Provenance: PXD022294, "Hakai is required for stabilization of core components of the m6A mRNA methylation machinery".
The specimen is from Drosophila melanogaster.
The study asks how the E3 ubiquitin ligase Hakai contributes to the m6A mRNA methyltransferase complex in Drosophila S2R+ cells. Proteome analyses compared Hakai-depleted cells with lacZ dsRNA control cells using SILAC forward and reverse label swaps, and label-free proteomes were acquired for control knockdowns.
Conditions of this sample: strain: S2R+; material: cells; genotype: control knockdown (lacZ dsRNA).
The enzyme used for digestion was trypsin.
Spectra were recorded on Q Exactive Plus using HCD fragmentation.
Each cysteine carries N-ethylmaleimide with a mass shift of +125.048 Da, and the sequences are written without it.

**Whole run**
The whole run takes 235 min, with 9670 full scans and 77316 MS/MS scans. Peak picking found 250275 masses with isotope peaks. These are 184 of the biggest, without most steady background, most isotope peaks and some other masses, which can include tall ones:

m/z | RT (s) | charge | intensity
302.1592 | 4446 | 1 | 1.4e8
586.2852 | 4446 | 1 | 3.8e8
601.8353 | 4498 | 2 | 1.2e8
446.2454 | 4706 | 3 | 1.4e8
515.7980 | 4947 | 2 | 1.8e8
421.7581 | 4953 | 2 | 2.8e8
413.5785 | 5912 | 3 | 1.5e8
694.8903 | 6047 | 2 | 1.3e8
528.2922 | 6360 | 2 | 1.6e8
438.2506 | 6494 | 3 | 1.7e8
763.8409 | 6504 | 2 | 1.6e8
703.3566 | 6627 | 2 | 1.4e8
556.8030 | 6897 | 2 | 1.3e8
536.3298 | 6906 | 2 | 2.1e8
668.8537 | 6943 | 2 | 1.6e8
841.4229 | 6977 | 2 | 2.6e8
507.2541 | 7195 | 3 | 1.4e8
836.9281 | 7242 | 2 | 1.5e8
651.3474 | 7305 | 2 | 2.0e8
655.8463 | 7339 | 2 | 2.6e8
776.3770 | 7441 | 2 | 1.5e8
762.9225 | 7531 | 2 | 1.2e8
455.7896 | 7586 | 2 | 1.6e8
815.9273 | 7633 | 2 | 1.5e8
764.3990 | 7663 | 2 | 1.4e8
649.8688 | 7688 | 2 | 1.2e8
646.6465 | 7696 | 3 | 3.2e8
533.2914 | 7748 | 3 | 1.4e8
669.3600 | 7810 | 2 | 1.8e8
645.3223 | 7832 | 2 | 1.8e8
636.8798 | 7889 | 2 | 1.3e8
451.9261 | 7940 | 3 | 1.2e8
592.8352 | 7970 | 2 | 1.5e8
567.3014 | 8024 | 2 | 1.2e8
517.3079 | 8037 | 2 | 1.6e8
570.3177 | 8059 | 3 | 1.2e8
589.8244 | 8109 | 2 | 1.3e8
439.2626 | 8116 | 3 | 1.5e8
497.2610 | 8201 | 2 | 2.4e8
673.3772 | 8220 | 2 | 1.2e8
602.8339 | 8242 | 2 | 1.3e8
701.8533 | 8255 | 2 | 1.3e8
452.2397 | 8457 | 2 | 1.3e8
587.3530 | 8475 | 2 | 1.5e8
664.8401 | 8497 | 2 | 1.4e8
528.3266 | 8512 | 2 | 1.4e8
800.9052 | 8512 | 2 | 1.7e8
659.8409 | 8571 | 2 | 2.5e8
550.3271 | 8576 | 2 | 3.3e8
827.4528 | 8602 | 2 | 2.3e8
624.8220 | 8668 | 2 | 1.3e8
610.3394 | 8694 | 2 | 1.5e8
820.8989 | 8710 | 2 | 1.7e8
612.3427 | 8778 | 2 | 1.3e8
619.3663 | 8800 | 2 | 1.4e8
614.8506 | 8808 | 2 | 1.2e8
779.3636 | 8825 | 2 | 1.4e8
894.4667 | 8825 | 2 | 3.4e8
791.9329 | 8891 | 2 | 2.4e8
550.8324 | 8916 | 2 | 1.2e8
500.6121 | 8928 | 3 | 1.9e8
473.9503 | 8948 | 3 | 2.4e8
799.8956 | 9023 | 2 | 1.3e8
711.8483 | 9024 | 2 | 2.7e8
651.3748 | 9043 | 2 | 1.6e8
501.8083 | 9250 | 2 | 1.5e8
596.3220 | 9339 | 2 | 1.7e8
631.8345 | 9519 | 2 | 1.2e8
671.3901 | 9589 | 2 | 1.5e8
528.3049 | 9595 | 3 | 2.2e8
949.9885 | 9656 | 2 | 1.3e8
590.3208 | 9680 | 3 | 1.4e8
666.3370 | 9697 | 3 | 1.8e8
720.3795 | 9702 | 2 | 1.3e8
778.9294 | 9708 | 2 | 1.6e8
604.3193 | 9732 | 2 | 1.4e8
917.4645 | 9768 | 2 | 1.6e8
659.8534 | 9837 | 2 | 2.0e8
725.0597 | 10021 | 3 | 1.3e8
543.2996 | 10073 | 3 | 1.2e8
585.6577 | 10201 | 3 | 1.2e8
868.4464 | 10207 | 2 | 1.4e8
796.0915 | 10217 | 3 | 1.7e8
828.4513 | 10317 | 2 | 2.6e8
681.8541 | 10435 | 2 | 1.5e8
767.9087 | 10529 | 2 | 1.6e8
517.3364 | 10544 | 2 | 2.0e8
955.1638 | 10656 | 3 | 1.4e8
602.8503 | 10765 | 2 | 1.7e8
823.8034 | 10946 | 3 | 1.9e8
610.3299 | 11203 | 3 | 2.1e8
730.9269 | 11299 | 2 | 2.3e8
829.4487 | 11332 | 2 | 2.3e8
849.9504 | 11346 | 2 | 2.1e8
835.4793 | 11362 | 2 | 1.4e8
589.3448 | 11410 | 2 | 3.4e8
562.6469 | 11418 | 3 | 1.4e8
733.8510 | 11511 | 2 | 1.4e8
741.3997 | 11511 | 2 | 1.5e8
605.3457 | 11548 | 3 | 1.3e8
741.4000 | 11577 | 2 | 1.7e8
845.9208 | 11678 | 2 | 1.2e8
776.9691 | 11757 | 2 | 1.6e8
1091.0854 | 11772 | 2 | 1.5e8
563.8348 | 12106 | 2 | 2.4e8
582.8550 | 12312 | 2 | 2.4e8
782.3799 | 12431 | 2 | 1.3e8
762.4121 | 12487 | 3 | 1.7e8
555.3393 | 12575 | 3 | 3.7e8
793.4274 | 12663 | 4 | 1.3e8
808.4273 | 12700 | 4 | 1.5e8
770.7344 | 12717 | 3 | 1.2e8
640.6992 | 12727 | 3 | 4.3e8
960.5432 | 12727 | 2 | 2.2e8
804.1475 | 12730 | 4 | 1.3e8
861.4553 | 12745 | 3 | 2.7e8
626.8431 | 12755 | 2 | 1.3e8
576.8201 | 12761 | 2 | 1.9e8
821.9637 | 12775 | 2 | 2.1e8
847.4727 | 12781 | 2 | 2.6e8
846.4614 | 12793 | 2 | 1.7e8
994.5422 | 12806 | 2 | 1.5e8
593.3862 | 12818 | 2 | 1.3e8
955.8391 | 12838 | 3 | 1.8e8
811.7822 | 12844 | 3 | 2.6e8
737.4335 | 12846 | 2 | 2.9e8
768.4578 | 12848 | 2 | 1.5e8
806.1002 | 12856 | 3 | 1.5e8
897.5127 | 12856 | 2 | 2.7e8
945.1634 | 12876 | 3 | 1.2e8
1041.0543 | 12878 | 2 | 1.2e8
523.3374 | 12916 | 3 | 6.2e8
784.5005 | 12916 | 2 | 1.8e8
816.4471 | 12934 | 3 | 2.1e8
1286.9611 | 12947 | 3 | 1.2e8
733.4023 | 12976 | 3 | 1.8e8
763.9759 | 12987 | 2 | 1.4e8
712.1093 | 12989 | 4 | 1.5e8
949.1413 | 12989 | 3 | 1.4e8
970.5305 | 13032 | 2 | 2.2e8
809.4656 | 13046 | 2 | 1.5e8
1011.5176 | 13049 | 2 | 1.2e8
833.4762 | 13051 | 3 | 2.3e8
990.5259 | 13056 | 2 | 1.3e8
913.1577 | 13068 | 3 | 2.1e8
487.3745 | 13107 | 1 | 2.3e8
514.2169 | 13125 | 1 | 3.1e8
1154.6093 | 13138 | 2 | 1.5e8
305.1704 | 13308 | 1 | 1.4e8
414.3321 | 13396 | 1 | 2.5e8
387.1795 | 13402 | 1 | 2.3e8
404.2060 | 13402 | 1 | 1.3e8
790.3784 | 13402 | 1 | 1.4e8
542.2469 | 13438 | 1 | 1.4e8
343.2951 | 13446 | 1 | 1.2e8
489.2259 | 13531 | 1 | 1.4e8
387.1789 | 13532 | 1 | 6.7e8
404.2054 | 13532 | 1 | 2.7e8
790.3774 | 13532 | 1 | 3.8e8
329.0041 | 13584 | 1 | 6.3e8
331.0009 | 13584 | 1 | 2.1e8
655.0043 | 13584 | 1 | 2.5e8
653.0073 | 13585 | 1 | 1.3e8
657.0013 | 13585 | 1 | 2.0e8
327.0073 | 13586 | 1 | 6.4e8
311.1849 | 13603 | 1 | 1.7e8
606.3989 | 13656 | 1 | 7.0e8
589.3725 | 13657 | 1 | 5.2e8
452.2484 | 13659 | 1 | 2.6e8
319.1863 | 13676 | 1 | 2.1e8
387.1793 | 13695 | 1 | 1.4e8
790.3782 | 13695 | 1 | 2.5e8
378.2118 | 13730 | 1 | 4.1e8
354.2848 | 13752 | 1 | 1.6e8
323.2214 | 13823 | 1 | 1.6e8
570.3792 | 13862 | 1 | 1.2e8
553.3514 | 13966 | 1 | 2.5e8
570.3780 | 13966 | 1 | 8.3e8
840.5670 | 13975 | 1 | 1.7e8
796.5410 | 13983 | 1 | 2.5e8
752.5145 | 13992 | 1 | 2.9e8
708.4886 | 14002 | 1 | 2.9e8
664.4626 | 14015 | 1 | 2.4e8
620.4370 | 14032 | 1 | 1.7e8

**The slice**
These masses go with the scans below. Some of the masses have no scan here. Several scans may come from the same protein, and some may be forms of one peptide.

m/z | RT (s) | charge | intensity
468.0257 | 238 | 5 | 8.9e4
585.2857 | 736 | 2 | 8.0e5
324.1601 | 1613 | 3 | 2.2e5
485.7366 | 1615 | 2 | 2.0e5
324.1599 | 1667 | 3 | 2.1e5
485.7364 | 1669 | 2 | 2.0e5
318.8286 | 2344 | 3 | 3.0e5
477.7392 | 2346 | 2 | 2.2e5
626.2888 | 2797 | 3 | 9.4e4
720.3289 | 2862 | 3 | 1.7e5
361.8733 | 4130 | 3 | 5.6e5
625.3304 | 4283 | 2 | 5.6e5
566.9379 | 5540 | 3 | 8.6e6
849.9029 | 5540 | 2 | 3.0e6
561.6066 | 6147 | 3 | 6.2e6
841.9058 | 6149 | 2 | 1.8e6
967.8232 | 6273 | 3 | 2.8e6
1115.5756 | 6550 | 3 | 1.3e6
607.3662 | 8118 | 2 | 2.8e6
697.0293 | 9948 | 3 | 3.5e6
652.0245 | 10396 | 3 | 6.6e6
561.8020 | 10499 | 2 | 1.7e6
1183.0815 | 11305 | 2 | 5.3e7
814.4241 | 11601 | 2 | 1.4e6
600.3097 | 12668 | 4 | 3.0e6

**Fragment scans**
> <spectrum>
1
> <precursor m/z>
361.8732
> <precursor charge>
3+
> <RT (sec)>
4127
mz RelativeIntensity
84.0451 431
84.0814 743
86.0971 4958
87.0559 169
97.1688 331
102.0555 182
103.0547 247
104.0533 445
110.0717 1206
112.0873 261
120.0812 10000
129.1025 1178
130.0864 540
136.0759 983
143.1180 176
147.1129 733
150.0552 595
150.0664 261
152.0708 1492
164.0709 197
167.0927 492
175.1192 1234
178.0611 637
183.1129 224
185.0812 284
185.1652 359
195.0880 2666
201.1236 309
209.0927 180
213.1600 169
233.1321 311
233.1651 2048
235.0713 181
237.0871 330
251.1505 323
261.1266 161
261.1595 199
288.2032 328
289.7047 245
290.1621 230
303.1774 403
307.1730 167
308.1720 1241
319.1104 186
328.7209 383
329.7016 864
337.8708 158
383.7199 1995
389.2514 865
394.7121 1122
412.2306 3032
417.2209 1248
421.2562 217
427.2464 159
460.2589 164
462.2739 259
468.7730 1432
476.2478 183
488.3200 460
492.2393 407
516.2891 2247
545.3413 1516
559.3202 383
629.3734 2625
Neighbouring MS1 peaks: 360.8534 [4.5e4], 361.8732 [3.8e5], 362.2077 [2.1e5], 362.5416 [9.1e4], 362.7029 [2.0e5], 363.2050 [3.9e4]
Possible identities:
* FIGHLVNQR (0.99)
Protein: Pre-mRNA-splicing factor CWC22 homolog (ncm, Q9VJ87)
Annotated peaks: 84.0451 Q-17 immonium, 86.0971 L/I immonium, 87.0559 N immonium, 110.0717 H immonium, 112.0873 R-17 immonium, 120.0812 F immonium, 167.0927 internal-GH-28, 175.1192 y(1), 185.1652 internal-LV-28, 195.0880 internal-GH, 213.1600 internal-LV, 233.1651 a(2), 251.1505 internal-HL, 261.1595 b(2), 303.1774 y(2), 308.1720 internal-IGH, 383.7199 y(6)^2, 412.2306 y(7)^2, 417.2209 y(3), 421.2562 internal-IGHL, 460.2589 y(8)-17^2, 468.7730 y(8)^2, 516.2891 y(4), 629.3734 y(5)

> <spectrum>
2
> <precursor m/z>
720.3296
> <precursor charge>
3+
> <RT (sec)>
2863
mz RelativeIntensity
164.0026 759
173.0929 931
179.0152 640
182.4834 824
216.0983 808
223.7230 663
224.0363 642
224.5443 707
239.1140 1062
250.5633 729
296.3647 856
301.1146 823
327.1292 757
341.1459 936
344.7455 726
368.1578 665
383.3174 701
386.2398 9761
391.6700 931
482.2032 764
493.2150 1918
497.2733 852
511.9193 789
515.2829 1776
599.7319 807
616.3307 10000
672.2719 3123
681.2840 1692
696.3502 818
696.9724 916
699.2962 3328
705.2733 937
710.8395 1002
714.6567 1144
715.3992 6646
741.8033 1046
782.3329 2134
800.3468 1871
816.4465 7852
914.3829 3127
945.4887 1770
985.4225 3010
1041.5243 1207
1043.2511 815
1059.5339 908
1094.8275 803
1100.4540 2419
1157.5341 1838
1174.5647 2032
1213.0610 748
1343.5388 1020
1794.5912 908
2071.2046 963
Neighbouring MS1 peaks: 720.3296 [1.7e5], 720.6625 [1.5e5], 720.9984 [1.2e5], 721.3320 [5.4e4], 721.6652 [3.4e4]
Possible identities:
* HTETTETNADNETVTEPAAK (0.99)
Protein: Pre-mRNA-splicing factor CWC22 homolog (ncm, Q9VJ87)
Annotated peaks: 216.0983 internal-TN, 239.1140 b(2), 301.1146 internal-NAD, 341.1459 b(6)-18^2, 368.1578 b(3), 386.2398 y(4), 391.6700 b(7)-18^2, 493.2150 b(9)^2, 497.2733 y(5)-18, 515.2829 y(5), 616.3307 y(6), 672.2719 b(12)^2, 681.2840 b(6)-18, 699.2962 b(6), 714.6567 precursor-17^3, 715.3992 y(7), 782.3329 b(7)-18, 800.3468 b(7), 816.4465 y(8), 914.3829 b(8), 945.4887 y(9), 985.4225 b(9), 1041.5243 y(10)-18, 1059.5339 y(10), 1100.4540 b(10), 1157.5341 y(11)-17, 1174.5647 y(11), 1343.5388 b(12)

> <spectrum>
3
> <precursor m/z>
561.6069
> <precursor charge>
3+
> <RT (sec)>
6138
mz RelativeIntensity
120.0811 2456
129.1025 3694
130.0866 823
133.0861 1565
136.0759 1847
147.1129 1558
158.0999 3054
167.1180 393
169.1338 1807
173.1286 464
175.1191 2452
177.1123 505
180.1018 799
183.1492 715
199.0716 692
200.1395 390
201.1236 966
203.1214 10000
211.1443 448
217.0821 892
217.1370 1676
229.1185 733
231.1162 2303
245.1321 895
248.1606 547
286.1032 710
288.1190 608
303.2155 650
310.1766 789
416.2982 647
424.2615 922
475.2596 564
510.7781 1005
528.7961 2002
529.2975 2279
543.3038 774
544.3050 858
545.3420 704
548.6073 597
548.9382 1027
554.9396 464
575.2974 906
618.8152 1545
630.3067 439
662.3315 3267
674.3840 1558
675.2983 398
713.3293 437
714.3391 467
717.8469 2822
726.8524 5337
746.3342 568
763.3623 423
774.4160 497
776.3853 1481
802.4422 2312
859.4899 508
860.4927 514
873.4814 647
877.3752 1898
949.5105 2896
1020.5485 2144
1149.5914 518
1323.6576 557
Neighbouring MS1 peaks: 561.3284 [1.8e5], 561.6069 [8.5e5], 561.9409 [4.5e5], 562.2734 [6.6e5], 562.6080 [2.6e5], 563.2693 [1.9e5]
Possible identities:
* MVESSEAFQEELKR (0.99)
Protein: Brahma-associated protein 111kD (Bap111, Q9BIW6)
Annotated peaks: 120.0811 F immonium, 175.1191 y(1), 199.0716 internal-ES-18, 200.1395 y(3)-17^2, 201.1236 internal-VE-28, 203.1214 a(2), 217.0821 internal-ES, 229.1185 internal-VE, 231.1162 b(2), 288.1190 internal-SEA, 303.2155 y(2), 416.2982 y(3), 475.2596 y(7)^2, 510.7781 y(8)^2, 545.3420 y(4), 575.2974 y(9)^2, 618.8152 y(10)^2, 662.3315 y(11)^2, 674.3840 y(5), 717.8469 y(12)-18^2, 726.8524 y(12)^2, 746.3342 b(13)-17^2, 776.3853 y(13)^2, 802.4422 y(6), 949.5105 y(7), 1020.5485 y(8), 1149.5914 y(9), 1323.6576 y(11)

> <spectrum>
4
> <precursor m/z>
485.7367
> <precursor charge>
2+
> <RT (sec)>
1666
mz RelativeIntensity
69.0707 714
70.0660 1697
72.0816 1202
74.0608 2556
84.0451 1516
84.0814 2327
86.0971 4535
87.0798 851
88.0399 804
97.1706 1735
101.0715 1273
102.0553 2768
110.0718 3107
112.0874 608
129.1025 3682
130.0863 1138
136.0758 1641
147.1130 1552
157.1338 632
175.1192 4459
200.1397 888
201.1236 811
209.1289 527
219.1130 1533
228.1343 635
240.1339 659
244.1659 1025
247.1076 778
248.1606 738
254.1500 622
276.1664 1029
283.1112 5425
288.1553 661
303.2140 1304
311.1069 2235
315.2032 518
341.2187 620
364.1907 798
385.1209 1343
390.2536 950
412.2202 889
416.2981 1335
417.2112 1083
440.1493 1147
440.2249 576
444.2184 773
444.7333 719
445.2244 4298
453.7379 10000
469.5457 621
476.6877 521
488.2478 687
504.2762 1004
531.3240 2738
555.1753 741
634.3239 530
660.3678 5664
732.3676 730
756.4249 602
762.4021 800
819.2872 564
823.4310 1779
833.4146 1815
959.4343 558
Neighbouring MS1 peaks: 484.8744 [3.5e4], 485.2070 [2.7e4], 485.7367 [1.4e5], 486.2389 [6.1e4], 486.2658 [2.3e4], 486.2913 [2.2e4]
Possible identities:
* M(ox)YEDIKR (0.99)
Protein: Brahma-associated protein 111kD (Bap111, Q9BIW6)
Annotated peaks: 84.0451 E-18 immonium, 84.0814 K-17 immonium, 86.0971 L/I immonium, 88.0399 D immonium, 102.0553 E immonium, 112.0874 R-17 immonium, 136.0758 Y immonium, 175.1192 y(1), 247.1076 b(2)-64, 283.1112 a(2), 303.2140 y(2), 311.1069 b(2), 412.2202 y(6)^2, 416.2981 y(3), 440.1493 b(3), 453.7379 precursor-64^2, 531.3240 y(4), 555.1753 b(4), 660.3678 y(5), 823.4310 y(6)

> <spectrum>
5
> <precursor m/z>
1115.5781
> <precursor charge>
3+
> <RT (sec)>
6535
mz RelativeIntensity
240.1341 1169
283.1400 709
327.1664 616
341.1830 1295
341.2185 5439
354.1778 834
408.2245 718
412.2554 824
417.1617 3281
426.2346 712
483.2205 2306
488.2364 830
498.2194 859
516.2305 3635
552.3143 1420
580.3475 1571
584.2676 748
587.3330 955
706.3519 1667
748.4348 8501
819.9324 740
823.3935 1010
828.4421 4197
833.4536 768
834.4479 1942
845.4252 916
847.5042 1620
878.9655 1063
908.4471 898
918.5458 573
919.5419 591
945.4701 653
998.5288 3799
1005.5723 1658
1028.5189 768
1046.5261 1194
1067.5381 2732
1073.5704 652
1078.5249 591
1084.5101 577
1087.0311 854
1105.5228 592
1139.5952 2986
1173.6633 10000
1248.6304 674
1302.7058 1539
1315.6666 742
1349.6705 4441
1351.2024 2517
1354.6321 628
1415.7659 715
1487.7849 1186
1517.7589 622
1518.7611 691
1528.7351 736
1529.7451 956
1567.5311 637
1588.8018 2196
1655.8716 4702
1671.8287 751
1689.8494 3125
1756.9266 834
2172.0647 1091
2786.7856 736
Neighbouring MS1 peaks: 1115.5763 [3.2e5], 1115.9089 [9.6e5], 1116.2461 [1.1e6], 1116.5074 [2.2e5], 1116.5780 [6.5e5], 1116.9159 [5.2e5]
Possible identities:
* SEEAVKPPTQPGQPAATPAGQEPASAVPAPAAPPK (0.99)
Protein: Brahma-associated protein 111kD (Bap111, Q9BIW6)
Annotated peaks: 240.1341 internal-PAA, 283.1400 internal-QPG, 327.1664 internal-PTQ, 341.1830 internal-PAAT, 341.2185 y(3), 354.1778 internal-GQPA, 408.2245 internal-PAPAA, 412.2554 y(4), 417.1617 b(4), 426.2346 internal-PASAV, 483.2205 internal-PAGQE, 488.2364 a(5), 498.2194 b(5)-18, 516.2305 b(5), 580.3475 y(6), 587.3330 y(13)^2, 748.4348 y(8), 819.9324 y(18)-17^2, 828.4421 y(18)^2, 845.4252 b(17)^2, 847.5042 y(9), 878.9655 y(19)^2, 918.5458 y(10), 919.5419 y(10) iso1, 998.5288 y(22)^2, 1005.5723 y(11), 1067.5381 b(10), 1139.5952 y(25)^2, 1173.6633 y(13), 1302.7058 y(14), 1349.6705 b(13), 1351.2024 y(29)^2, 1487.7849 y(16), 1517.7589 b(15), 1518.7611 b(15) iso1, 1588.8018 b(16), 1655.8716 y(18), 1671.8287 b(17)-18, 1689.8494 b(17), 1756.9266 y(19), 2172.0647 b(22)

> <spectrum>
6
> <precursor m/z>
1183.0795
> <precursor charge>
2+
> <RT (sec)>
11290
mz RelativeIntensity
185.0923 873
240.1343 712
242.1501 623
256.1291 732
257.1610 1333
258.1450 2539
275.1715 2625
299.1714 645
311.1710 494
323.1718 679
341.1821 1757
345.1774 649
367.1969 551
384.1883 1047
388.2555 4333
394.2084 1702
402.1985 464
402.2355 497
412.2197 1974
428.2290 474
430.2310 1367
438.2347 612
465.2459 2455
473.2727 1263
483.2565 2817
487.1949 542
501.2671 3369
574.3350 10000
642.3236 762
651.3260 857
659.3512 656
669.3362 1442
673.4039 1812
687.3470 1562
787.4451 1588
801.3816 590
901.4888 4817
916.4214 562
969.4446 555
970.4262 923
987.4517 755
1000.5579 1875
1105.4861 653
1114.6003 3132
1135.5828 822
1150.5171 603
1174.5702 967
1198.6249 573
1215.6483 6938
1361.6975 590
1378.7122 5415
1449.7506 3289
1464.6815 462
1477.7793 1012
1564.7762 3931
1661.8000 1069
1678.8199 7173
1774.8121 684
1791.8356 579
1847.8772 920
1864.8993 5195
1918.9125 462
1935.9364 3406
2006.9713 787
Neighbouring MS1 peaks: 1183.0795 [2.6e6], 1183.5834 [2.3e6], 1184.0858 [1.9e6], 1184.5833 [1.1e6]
Possible identities: none found

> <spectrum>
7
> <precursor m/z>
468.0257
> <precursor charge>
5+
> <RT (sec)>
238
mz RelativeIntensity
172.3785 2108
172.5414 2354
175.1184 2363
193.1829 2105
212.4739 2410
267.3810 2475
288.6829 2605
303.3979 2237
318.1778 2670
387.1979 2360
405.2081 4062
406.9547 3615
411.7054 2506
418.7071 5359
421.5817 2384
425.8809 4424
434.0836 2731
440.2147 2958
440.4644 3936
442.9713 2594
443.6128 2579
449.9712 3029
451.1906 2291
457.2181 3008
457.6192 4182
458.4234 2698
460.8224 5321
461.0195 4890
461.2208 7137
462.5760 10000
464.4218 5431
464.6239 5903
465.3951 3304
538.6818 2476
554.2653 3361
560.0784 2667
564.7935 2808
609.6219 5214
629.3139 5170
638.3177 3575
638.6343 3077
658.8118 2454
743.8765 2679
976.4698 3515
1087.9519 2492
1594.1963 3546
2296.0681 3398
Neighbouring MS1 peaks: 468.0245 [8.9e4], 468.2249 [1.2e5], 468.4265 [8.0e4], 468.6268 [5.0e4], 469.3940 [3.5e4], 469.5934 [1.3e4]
Possible identities: unassigned

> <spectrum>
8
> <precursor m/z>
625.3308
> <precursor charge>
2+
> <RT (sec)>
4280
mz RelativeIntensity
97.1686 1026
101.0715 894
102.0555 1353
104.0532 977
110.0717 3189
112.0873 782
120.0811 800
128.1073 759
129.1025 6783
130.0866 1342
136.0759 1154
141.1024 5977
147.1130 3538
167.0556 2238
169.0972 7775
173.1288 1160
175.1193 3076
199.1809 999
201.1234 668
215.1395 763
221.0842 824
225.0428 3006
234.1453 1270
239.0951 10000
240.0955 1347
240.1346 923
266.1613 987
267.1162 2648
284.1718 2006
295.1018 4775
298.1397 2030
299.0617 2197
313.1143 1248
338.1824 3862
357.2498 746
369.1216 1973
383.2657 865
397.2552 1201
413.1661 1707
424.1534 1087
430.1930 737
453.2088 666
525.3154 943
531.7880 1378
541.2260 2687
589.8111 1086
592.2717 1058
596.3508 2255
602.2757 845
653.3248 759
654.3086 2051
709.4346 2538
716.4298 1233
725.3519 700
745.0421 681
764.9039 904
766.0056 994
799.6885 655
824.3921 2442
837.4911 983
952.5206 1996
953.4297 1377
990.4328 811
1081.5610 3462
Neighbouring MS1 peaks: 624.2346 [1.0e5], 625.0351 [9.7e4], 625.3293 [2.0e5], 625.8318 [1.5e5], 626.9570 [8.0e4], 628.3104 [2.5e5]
Possible identities: unidentified
Part of the spectrum fits: M(ox)FEGNTVDYR/2 at m/z 624.27, with 175.1193 y(1), 338.1824 y(2), 424.1534 b(3), 453.2088 y(3), 653.3248 y(5), 824.3921 y(7), 953.4297 y(8)

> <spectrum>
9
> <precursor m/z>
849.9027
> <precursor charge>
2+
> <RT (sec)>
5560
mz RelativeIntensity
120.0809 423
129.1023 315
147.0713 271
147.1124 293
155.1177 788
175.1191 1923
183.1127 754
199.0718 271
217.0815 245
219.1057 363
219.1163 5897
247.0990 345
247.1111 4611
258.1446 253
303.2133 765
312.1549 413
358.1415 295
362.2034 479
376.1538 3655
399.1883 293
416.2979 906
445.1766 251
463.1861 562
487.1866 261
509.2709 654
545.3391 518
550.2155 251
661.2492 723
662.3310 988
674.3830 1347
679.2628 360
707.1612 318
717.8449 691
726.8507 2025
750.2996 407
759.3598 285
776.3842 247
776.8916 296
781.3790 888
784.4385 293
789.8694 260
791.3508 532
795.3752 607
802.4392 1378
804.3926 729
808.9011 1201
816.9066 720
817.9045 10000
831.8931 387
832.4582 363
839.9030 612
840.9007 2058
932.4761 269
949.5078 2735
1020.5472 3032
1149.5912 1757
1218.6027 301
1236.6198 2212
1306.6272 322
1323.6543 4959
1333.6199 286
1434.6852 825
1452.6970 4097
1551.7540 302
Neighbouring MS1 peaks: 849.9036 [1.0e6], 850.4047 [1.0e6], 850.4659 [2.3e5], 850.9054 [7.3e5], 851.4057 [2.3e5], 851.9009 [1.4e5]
Against scan 3, the neutral mass is about 15.99 Da heavier. Shared peaks include scan 3's y(6), y(7), y(8), y(9), y(11), y(11)^2, y(12)^2 and y(13)^2. Moved by the same mass: scan 3's b(2) to 247.1111.
Possible identities:
* M(ox)VESSEAFQEELKR (0.99)
Protein: Brahma-associated protein 111kD (Bap111, Q9BIW6)
Annotated peaks: 120.0809 F immonium, 175.1191 y(1), 183.1127 b(2)-64, 199.0718 internal-ES-18, 217.0815 internal-ES, 219.1163 a(2), 247.1111 b(2), 303.2133 y(2), 312.1549 b(3)-64, 358.1415 b(3)-18, 376.1538 b(3), 399.1883 b(4)-64, 416.2979 y(3), 445.1766 b(4)-18, 463.1861 b(4), 545.3391 y(4), 550.2155 b(5), 661.2492 b(6)-18, 662.3310 y(11)^2, 674.3830 y(5), 679.2628 b(6), 717.8449 y(12)-18^2, 726.8507 y(12)^2, 750.2996 b(7), 776.3842 y(13)^2, 776.8916 y(13)^2 iso1, 784.4385 y(6)-18, 802.4392 y(6), 817.9045 precursor-64^2, 840.9007 precursor-18^2, 932.4761 y(7)-17, 949.5078 y(7), 1020.5472 y(8), 1149.5912 y(9), 1218.6027 y(10)-18, 1236.6198 y(10), 1306.6272 y(11)-17, 1323.6543 y(11), 1434.6852 y(12)-18, 1452.6970 y(12), 1551.7540 y(13)

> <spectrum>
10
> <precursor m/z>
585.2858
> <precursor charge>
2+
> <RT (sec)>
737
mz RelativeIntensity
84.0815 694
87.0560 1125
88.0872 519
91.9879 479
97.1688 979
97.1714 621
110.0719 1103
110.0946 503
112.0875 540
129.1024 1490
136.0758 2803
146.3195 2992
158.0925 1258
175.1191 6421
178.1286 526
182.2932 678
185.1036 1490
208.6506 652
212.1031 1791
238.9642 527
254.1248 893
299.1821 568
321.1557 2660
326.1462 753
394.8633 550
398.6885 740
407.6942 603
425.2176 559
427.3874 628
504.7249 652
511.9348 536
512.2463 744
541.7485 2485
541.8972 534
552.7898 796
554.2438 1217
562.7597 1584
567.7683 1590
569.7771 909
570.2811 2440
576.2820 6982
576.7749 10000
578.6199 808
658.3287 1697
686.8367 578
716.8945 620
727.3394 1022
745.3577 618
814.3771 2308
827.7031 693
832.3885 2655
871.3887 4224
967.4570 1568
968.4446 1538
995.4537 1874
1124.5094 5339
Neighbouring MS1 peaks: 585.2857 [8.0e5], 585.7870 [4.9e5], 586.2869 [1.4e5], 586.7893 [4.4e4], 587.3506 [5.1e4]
Possible identities: not identified

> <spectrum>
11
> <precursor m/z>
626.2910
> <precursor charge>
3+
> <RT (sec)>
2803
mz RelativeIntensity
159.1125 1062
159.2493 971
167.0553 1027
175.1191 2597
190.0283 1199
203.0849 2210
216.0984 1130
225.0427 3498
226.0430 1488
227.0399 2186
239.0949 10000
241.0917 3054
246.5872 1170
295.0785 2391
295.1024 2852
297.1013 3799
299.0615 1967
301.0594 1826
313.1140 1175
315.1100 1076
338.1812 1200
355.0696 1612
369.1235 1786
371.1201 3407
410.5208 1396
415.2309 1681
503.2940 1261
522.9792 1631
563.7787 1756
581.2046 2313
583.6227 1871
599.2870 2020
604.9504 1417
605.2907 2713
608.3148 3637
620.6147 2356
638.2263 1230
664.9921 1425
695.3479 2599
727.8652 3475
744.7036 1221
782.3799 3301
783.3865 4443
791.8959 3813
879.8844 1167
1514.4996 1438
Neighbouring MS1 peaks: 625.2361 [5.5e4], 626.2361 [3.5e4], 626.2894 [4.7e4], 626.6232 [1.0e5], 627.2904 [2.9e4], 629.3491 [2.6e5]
Possible identities:
* M(ox)M(ox)QSQITDKSSAAYQR (0.99)
Protein: Pre-mRNA-splicing factor CWC22 homolog (ncm, Q9VJ87)
Annotated peaks: 175.1191 y(1), 295.0785 b(2), 563.7787 y(10)^2, 608.3148 y(5), 620.6147 precursor-17^3, 638.2263 b(5), 695.3479 y(6), 727.8652 y(13)^2, 782.3799 y(7), 783.3865 y(14)-17^2, 791.8959 y(14)^2

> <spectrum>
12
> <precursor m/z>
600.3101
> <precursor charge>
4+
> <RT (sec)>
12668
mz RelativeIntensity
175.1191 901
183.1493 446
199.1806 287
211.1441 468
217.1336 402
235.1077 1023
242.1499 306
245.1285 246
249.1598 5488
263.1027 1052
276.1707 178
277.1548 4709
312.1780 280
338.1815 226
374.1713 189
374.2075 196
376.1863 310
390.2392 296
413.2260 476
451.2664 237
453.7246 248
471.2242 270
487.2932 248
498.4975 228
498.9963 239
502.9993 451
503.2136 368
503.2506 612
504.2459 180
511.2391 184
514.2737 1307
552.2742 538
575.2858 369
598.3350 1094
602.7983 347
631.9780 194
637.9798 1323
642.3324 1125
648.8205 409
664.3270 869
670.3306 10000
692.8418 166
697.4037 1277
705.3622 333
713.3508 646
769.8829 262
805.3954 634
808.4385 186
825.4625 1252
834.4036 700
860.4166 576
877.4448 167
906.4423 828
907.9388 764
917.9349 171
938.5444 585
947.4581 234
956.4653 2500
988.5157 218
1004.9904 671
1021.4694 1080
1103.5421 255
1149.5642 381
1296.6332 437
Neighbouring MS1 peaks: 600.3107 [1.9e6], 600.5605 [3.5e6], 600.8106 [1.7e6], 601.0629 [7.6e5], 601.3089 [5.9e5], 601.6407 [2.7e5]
Possible identities:
* IYIPPFEEIFKDTYQTTHR (0.99)
Protein: Pre-mRNA-splicing factor CWC22 homolog (ncm, Q9VJ87)
Annotated peaks: 175.1191 y(1), 183.1493 internal-IP-28, 211.1441 internal-IP, 217.1336 internal-PF-28, 245.1285 internal-PF, 249.1598 a(2), 276.1707 internal-FK, 277.1548 b(2), 312.1780 y(2), 374.1713 internal-PFE, 374.2075 internal-YIP, 390.2392 b(3), 413.2260 y(3), 453.7246 y(7)^2, 471.2242 internal-PPFE, 487.2932 b(4), 502.9993 y(16)^4, 503.2136 internal-PFEE, 503.2506 y(16)^4 iso1, 511.2391 y(8)^2, 514.2737 y(4), 575.2858 y(9)^2, 637.9798 y(15)^3, 642.3324 y(5), 648.8205 y(10)^2, 670.3306 y(16)^3, 705.3622 y(11)^2, 713.3508 internal-PPFEEI, 769.8829 y(12)^2, 805.3954 y(6), 834.4036 y(13)^2, 906.4423 y(7), 907.9388 y(14)^2, 947.4581 y(15)-18^2, 956.4653 y(15)^2, 1004.9904 y(16)^2, 1021.4694 y(8), 1103.5421 b(18)-18^2, 1149.5642 y(9), 1296.6332 y(10)
Further peaks fit a co-eluting peptide: DFLQVFIYR/2 at m/z 600.83, with 263.1027 b(2), 338.1815 y(2), 376.1863 b(3), 451.2664 y(3), 504.2459 b(4), 598.3350 y(4), 697.4037 y(5), 825.4625 y(6), 938.5444 y(7)

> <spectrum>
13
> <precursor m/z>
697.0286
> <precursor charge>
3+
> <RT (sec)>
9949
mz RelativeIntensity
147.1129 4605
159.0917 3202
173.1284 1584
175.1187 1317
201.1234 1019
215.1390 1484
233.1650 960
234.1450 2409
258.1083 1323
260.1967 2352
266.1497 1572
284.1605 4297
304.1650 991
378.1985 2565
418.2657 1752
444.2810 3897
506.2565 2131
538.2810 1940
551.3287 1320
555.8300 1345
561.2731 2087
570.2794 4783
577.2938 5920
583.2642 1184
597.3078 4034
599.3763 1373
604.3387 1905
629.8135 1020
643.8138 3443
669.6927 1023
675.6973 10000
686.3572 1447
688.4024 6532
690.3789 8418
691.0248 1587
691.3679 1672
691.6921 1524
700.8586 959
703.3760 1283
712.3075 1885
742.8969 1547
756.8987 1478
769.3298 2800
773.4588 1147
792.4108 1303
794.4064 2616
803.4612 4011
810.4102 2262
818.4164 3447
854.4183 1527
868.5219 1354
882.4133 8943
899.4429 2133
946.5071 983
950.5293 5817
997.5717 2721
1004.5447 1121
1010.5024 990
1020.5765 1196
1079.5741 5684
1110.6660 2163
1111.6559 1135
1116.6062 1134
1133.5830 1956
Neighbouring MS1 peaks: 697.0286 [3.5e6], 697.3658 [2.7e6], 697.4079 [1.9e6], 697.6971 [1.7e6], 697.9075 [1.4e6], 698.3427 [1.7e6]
Possible identities: none found

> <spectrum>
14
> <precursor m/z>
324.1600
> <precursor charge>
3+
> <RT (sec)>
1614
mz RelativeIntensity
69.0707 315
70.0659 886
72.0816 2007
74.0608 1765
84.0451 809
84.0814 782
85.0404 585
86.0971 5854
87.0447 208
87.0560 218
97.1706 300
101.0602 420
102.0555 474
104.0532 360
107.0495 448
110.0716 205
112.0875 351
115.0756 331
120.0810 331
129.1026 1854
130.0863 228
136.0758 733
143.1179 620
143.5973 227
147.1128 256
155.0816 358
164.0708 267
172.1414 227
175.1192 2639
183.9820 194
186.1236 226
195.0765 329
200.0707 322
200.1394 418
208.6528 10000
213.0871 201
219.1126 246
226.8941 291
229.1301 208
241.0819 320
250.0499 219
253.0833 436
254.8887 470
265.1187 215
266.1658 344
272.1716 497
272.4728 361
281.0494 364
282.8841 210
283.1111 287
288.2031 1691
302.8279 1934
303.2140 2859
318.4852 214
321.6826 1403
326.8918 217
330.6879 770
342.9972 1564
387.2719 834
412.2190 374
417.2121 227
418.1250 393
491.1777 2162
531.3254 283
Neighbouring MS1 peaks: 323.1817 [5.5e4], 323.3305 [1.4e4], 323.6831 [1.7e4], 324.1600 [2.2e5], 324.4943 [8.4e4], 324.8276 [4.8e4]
Same neutral mass as scan 4, at another charge. The peaks in common include scan 4's y(1), y(2), y(4) and y(6)^2.
Possible identities:
* M(ox)YEDIKR (0.99)
Protein: Brahma-associated protein 111kD (Bap111, Q9BIW6)
Annotated peaks: 84.0451 E-18 immonium, 84.0814 K-17 immonium, 86.0971 L/I immonium, 102.0555 E immonium, 104.0532 M immonium, 112.0875 R-17 immonium, 136.0758 Y immonium, 143.5973 y(2)-17^2, 175.1192 y(1), 200.1394 y(3)-17^2, 208.6528 y(3)^2, 266.1658 y(4)^2, 283.1111 a(2), 302.8279 precursor-64^3, 303.2140 y(2), 318.4852 precursor-17^3, 321.6826 y(5)-18^2, 330.6879 y(5)^2, 412.2190 y(6)^2, 491.1777 b(4)-64, 531.3254 y(4)

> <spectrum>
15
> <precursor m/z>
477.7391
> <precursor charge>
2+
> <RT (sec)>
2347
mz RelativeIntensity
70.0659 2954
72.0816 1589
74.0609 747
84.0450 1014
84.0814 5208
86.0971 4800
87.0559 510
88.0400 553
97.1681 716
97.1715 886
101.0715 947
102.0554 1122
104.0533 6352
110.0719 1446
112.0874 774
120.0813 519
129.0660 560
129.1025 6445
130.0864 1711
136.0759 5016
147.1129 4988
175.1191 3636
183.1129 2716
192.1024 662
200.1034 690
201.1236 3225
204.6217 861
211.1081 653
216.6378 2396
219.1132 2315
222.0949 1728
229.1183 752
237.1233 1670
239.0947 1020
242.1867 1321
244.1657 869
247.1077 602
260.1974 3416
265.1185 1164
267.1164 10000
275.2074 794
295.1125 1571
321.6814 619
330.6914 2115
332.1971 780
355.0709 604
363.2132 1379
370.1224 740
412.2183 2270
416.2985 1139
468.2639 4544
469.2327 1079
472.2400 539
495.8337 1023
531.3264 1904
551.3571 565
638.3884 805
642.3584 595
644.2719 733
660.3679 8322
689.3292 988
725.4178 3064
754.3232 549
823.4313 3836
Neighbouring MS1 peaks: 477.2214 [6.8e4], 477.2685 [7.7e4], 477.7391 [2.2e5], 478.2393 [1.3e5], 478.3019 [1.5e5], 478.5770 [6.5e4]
Against scan 14, the neutral mass is about 15.99 Da lighter. Shared peaks include that scan's y(1), y(4), y(5)^2 and y(6)^2.
Possible identities:
* MYEDIKR (0.98)
Protein: Brahma-associated protein 111kD (Bap111, Q9BIW6)
Annotated peaks: 84.0450 E-18 immonium, 84.0814 K-17 immonium, 86.0971 L/I immonium, 88.0400 D immonium, 102.0554 E immonium, 104.0533 M immonium, 112.0874 R-17 immonium, 136.0759 Y immonium, 175.1191 y(1), 201.1236 internal-DI-28, 229.1183 internal-DI, 242.1867 internal-IK, 267.1164 a(2), 295.1125 b(2), 321.6814 y(5)-18^2, 330.6914 y(5)^2, 412.2183 y(6)^2, 416.2985 y(3), 531.3264 y(4), 642.3584 y(5)-18, 660.3679 y(5), 823.4313 y(6)

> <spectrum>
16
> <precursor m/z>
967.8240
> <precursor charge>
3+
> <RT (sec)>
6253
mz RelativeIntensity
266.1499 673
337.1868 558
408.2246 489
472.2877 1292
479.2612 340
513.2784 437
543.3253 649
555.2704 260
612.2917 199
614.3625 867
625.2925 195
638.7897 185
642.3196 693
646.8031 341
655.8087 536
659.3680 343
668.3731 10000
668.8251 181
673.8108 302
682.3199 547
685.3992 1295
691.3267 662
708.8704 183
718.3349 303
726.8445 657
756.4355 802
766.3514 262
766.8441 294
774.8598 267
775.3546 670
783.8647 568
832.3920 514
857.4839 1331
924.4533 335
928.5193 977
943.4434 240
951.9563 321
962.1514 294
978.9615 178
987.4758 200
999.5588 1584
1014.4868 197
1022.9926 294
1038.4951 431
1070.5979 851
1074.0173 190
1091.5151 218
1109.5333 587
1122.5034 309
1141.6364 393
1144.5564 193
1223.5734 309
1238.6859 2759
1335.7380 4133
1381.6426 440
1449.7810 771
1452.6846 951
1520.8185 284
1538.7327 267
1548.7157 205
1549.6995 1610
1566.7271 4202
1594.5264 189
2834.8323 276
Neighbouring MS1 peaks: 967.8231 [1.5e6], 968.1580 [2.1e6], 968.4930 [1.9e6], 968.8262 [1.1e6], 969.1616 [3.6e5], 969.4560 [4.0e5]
Possible identities: no peptide assigned

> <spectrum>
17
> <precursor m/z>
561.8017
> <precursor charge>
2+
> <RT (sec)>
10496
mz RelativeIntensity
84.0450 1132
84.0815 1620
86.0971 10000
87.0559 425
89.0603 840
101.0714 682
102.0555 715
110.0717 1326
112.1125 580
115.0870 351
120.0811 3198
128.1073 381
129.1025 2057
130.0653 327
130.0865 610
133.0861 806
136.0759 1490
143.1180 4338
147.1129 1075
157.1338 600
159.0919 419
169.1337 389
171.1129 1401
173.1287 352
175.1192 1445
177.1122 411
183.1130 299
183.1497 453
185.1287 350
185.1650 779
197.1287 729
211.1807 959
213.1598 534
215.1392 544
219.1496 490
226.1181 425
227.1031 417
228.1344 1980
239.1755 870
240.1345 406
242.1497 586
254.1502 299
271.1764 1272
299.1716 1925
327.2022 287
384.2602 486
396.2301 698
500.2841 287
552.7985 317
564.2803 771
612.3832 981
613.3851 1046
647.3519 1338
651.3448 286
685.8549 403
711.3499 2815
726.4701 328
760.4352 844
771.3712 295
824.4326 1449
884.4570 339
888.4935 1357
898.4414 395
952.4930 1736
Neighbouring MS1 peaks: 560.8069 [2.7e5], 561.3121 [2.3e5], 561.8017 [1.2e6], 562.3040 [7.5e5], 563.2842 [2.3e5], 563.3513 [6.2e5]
Possible identities:
* GIGAIFEM(ox)LR (0.99)
Protein: Pre-mRNA-splicing factor CWC22 homolog (ncm, Q9VJ87)
Annotated peaks: 84.0450 E-18 immonium, 86.0971 L/I immonium, 102.0555 E immonium, 120.0811 F immonium, 143.1180 a(2), 157.1338 internal-AI-28, 171.1129 b(2), 175.1192 y(1), 185.1287 internal-AI, 228.1344 b(3), 242.1497 internal-IGA, 271.1764 y(2)-17, 299.1716 b(4), 500.2841 y(4)-64, 552.7985 precursor-18^2, 564.2803 y(4), 647.3519 y(5)-64, 711.3499 y(5), 760.4352 y(6)-64, 824.4326 y(6), 888.4935 y(8)-64, 952.4930 y(8)

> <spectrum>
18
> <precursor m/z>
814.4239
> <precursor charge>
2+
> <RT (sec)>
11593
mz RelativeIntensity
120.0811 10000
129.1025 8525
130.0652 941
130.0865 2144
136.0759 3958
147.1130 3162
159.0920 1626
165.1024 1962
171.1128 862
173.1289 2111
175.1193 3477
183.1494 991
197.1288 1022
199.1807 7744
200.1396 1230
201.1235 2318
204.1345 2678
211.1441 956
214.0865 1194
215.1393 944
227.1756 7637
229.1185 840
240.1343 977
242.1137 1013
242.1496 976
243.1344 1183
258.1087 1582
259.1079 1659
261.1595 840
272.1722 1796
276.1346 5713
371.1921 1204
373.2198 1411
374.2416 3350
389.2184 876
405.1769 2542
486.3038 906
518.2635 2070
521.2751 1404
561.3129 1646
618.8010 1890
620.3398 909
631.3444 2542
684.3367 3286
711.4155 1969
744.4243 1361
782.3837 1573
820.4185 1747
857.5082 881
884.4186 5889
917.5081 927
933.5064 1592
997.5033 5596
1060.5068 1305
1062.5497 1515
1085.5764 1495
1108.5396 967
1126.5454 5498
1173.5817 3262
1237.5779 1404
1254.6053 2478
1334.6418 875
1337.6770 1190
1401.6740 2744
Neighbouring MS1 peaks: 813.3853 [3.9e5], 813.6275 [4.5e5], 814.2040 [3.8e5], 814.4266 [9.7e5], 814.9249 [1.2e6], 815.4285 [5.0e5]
Possible identities:
* ILFQELAEYM(ox)GLGK (0.99)
Protein: Pre-mRNA-splicing factor CWC22 homolog (ncm, Q9VJ87)
Annotated peaks: 120.0811 F immonium, 129.1025 y(1)-18, 130.0865 y(1)-17, 136.0759 Y immonium, 147.1130 y(1), 171.1128 internal-GL, 199.1807 a(2), 204.1345 y(2), 215.1393 internal-EL-28, 227.1756 b(2), 243.1344 internal-EL, 258.1087 internal-QE, 261.1595 internal-LF, 276.1346 internal-FQ, 371.1921 internal-QEL, 374.2416 b(3), 389.2184 internal-LFQ, 405.1769 internal-FQE, 518.2635 internal-LFQE, 521.2751 y(5), 618.8010 y(11)-18^2, 620.3398 y(6)-64, 631.3444 b(5), 684.3367 y(6), 744.4243 b(6), 820.4185 y(8)-64, 884.4186 y(8), 933.5064 y(9)-64, 997.5033 y(9), 1062.5497 y(10)-64, 1108.5396 y(10)-18, 1126.5454 y(10), 1237.5779 b(10)-17, 1254.6053 b(10), 1337.6770 y(12)-64, 1401.6740 y(12)

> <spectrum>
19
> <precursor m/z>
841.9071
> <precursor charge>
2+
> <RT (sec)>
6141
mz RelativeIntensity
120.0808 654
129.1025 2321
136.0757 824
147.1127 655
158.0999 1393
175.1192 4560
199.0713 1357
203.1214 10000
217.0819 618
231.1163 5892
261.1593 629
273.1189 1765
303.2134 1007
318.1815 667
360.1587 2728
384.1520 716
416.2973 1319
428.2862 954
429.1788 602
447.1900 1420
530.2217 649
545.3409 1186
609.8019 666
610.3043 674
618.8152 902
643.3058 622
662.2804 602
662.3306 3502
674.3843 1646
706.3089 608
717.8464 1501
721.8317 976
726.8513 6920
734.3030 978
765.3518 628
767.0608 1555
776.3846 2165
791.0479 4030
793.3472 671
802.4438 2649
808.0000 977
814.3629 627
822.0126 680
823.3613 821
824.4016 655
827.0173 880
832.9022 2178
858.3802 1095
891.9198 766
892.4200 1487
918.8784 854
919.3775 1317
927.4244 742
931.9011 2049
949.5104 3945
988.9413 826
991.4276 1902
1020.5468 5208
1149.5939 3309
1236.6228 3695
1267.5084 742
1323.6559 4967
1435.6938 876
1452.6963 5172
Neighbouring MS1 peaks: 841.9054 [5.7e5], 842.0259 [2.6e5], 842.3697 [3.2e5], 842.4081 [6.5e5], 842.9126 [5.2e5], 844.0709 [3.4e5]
The same neutral mass as scan 3, in a different charge state and at about the same time. Shared peaks include scan 3's y(7), y(8), y(9), y(10)^2, y(11), y(11)^2, y(12)^2 and y(13)^2.
Possible identities:
* MVESSEAFQEELKR (0.99)
Protein: Brahma-associated protein 111kD (Bap111, Q9BIW6)
Annotated peaks: 120.0808 F immonium, 175.1192 y(1), 199.0713 internal-ES-18, 203.1214 a(2), 217.0819 internal-ES, 231.1163 b(2), 303.2134 y(2), 360.1587 b(3), 416.2973 y(3), 429.1788 b(4)-18, 447.1900 b(4), 545.3409 y(4), 610.3043 y(10)-17^2, 618.8152 y(10)^2, 662.3306 y(11)^2, 674.3843 y(5), 706.3089 a(7), 717.8464 y(12)-18^2, 726.8513 y(12)^2, 734.3030 b(7), 776.3846 y(13)^2, 802.4438 y(6), 832.9022 precursor-18^2, 949.5104 y(7), 991.4276 b(9)-18, 1020.5468 y(8), 1149.5939 y(9), 1236.6228 y(10), 1267.5084 b(11), 1323.6559 y(11), 1452.6963 y(12)

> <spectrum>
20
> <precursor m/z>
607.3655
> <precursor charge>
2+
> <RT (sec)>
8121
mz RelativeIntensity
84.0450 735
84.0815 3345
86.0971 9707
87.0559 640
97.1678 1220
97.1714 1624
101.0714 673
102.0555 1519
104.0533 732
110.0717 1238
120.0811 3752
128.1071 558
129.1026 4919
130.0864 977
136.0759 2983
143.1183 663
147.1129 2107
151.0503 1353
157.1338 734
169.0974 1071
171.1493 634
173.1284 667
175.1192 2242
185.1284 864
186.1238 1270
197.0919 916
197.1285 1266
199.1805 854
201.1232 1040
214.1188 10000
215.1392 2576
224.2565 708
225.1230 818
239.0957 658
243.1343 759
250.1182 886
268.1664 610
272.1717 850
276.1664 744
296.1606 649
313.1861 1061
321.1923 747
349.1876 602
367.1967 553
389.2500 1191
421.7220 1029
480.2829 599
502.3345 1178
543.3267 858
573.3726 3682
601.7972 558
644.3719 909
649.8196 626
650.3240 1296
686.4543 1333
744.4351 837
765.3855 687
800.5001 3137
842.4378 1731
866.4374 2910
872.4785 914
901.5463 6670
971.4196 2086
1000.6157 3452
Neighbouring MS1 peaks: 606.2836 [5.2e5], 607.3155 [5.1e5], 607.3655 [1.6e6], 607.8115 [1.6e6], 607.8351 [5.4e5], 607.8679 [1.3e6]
Possible identities:
* VNVTNIAIITR (0.99)
Protein: Pre-mRNA-splicing factor CWC22 homolog (ncm, Q9VJ87)
Annotated peaks: 86.0971 L/I immonium, 87.0559 N immonium, 157.1338 internal-IA-28, 173.1284 internal-VT-28, 175.1192 y(1), 185.1284 internal-IA, 186.1238 a(2), 197.0919 b(2)-17, 197.1285 internal-IT-18, 201.1232 internal-VT, 214.1188 b(2), 215.1392 internal-IT, 276.1664 y(2), 296.1606 b(3)-17, 313.1861 b(3), 389.2500 y(3), 502.3345 y(4), 573.3726 y(5), 686.4543 y(6), 800.5001 y(7), 901.5463 y(8), 1000.6157 y(9)

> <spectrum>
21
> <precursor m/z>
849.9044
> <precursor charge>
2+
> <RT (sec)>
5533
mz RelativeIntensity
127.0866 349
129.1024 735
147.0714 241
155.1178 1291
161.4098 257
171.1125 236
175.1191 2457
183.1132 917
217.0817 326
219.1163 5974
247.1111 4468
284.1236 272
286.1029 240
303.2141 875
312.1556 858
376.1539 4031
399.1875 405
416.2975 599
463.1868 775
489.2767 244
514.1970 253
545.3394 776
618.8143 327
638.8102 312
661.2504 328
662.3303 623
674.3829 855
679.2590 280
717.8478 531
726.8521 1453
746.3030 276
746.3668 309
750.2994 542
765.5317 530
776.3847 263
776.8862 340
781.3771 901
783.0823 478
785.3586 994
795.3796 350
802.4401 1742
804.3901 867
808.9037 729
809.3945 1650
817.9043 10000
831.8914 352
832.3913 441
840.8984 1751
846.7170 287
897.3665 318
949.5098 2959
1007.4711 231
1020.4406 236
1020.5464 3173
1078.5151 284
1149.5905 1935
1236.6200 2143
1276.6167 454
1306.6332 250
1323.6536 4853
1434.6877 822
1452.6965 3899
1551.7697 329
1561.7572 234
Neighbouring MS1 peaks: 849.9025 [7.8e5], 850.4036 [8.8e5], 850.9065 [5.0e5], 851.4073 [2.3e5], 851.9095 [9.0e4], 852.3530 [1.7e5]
Same precursor as scan 9 and at about the same time. Recurring here: that scan's y(9), y(10), y(11), y(11)^2, y(12), y(12)^2, y(13) and y(13)^2.
Possible identities:
* M(ox)VESSEAFQEELKR (0.99)
Protein: Brahma-associated protein 111kD (Bap111, Q9BIW6)
Annotated peaks: 175.1191 y(1), 183.1132 b(2)-64, 217.0817 internal-ES, 219.1163 a(2), 247.1111 b(2), 303.2141 y(2), 312.1556 b(3)-64, 376.1539 b(3), 399.1875 b(4)-64, 416.2975 y(3), 463.1868 b(4), 545.3394 y(4), 618.8143 y(10)^2, 661.2504 b(6)-18, 662.3303 y(11)^2, 674.3829 y(5), 679.2590 b(6), 717.8478 y(12)-18^2, 726.8521 y(12)^2, 750.2994 b(7), 776.3847 y(13)^2, 776.8862 y(13)^2 iso1, 802.4401 y(6), 817.9043 precursor-64^2, 840.8984 precursor-18^2, 897.3665 b(8), 949.5098 y(7), 1020.5464 y(8), 1149.5905 y(9), 1236.6200 y(10), 1306.6332 y(11)-17, 1323.6536 y(11), 1434.6877 y(12)-18, 1452.6965 y(12), 1551.7697 y(13)

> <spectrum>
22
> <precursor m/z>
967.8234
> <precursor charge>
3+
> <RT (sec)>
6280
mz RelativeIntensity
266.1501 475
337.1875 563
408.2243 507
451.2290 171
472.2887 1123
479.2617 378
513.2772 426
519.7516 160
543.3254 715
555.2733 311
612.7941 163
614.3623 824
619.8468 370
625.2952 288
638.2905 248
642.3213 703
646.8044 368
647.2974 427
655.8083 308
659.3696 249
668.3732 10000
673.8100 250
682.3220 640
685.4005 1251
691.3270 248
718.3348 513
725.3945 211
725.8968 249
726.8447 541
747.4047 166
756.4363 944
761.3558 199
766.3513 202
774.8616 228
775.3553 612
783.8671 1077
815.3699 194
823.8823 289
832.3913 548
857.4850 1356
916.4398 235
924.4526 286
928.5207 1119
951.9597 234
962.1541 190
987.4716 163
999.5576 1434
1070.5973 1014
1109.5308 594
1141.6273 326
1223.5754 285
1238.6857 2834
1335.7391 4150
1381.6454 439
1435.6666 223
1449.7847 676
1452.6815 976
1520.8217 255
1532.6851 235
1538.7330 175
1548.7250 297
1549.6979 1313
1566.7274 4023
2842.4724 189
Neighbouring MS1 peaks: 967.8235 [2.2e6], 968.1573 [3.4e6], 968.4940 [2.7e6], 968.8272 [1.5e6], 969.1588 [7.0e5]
Possible identities: no reliable match

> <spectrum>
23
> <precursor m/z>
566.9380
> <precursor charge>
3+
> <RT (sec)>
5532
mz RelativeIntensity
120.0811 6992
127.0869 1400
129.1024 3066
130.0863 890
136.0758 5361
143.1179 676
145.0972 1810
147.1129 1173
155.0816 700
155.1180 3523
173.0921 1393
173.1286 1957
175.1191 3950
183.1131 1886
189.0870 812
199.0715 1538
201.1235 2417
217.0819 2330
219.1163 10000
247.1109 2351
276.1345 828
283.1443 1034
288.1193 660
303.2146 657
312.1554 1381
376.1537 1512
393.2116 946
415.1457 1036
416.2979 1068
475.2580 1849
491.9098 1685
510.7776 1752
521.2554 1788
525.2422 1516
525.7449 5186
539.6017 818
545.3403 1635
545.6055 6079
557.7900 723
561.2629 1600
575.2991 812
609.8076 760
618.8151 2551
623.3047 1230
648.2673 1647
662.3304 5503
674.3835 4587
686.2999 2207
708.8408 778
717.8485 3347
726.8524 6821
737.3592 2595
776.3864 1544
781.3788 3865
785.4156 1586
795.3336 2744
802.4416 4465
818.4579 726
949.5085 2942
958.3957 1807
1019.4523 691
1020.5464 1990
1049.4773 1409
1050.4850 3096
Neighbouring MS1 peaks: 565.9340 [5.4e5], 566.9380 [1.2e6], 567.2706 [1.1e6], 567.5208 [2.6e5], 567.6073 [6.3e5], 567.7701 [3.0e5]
The same neutral mass as scan 9, at another charge and at about the same time. Recurring here: scan 9's y(4), y(5), y(6), y(7), y(8), y(11)^2, y(12)^2 and y(13)^2.
Possible identities:
* M(ox)VESSEAFQEELKR (0.99)
Protein: Brahma-associated protein 111kD (Bap111, Q9BIW6)
Annotated peaks: 120.0811 F immonium, 175.1191 y(1), 183.1131 b(2)-64, 189.0870 internal-ES-28, 199.0715 internal-ES-18, 217.0819 internal-ES, 219.1163 a(2), 247.1109 b(2), 276.1345 internal-FQ, 288.1193 internal-SEA, 303.2146 y(2), 312.1554 b(3)-64, 376.1537 b(3), 393.2116 y(6)-17^2, 416.2979 y(3), 475.2580 y(7)^2, 510.7776 y(8)^2, 545.3403 y(4), 545.6055 precursor-64^3, 561.2629 precursor-17^3, 575.2991 y(9)^2, 609.8076 y(10)-18^2, 618.8151 y(10)^2, 662.3304 y(11)^2, 674.3835 y(5), 686.2999 b(7)-64, 717.8485 y(12)-18^2, 726.8524 y(12)^2, 776.3864 y(13)^2, 785.4156 y(6)-17, 802.4416 y(6), 949.5085 y(7), 1020.5464 y(8)

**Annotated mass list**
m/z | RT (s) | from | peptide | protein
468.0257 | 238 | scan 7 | not assigned | -
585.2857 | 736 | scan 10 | not assigned | -
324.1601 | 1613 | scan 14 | M(ox)YEDIKR | Bap111
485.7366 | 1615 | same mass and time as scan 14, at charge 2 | M(ox)YEDIKR | Bap111
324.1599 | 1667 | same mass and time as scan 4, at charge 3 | M(ox)YEDIKR | Bap111
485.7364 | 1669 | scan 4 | M(ox)YEDIKR | Bap111
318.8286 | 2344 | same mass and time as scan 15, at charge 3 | MYEDIKR | Bap111
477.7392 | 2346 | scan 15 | MYEDIKR | Bap111
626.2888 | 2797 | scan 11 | M(ox)M(ox)QSQITDKSSAAYQR | ncm
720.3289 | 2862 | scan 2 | HTETTETNADNETVTEPAAK | ncm
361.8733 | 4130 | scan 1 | FIGHLVNQR | ncm
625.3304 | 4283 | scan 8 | not assigned | -
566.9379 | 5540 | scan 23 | M(ox)VESSEAFQEELKR | Bap111
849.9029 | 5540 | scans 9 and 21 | M(ox)VESSEAFQEELKR | Bap111
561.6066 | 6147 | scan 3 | MVESSEAFQEELKR | Bap111
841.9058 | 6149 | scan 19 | MVESSEAFQEELKR | Bap111
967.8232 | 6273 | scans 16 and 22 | not assigned | -
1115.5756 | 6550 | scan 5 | SEEAVKPPTQPGQPAATPAGQEPASAVPAPAAPPK | Bap111
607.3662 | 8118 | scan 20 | VNVTNIAIITR | ncm
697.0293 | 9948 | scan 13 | not assigned | -
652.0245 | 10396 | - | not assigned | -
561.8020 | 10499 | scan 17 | GIGAIFEM(ox)LR | ncm
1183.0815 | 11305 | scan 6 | not assigned | -
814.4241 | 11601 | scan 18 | ILFQELAEYM(ox)GLGK | ncm
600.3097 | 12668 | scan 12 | IYIPPFEEIFKDTYQTTHR | ncm

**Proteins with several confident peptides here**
- Scans 1, 2, 11, 12, 17, 18 and 20: 7 peptides of Pre-mRNA-splicing factor CWC22 homolog (ncm, Q9VJ87). These scans cover residues 351-370, 398-413, 430-440, 516-524, 568-577, 776-794 and 841-854 of its 1330 residues.
- Scans 3, 4, 5, 9, 14, 15, 19, 21 and 23: 3 peptides of Brahma-associated protein 111kD (Bap111, Q9BIW6). These scans cover residues 284-297, 315-321 and 354-388 of its 749 residues.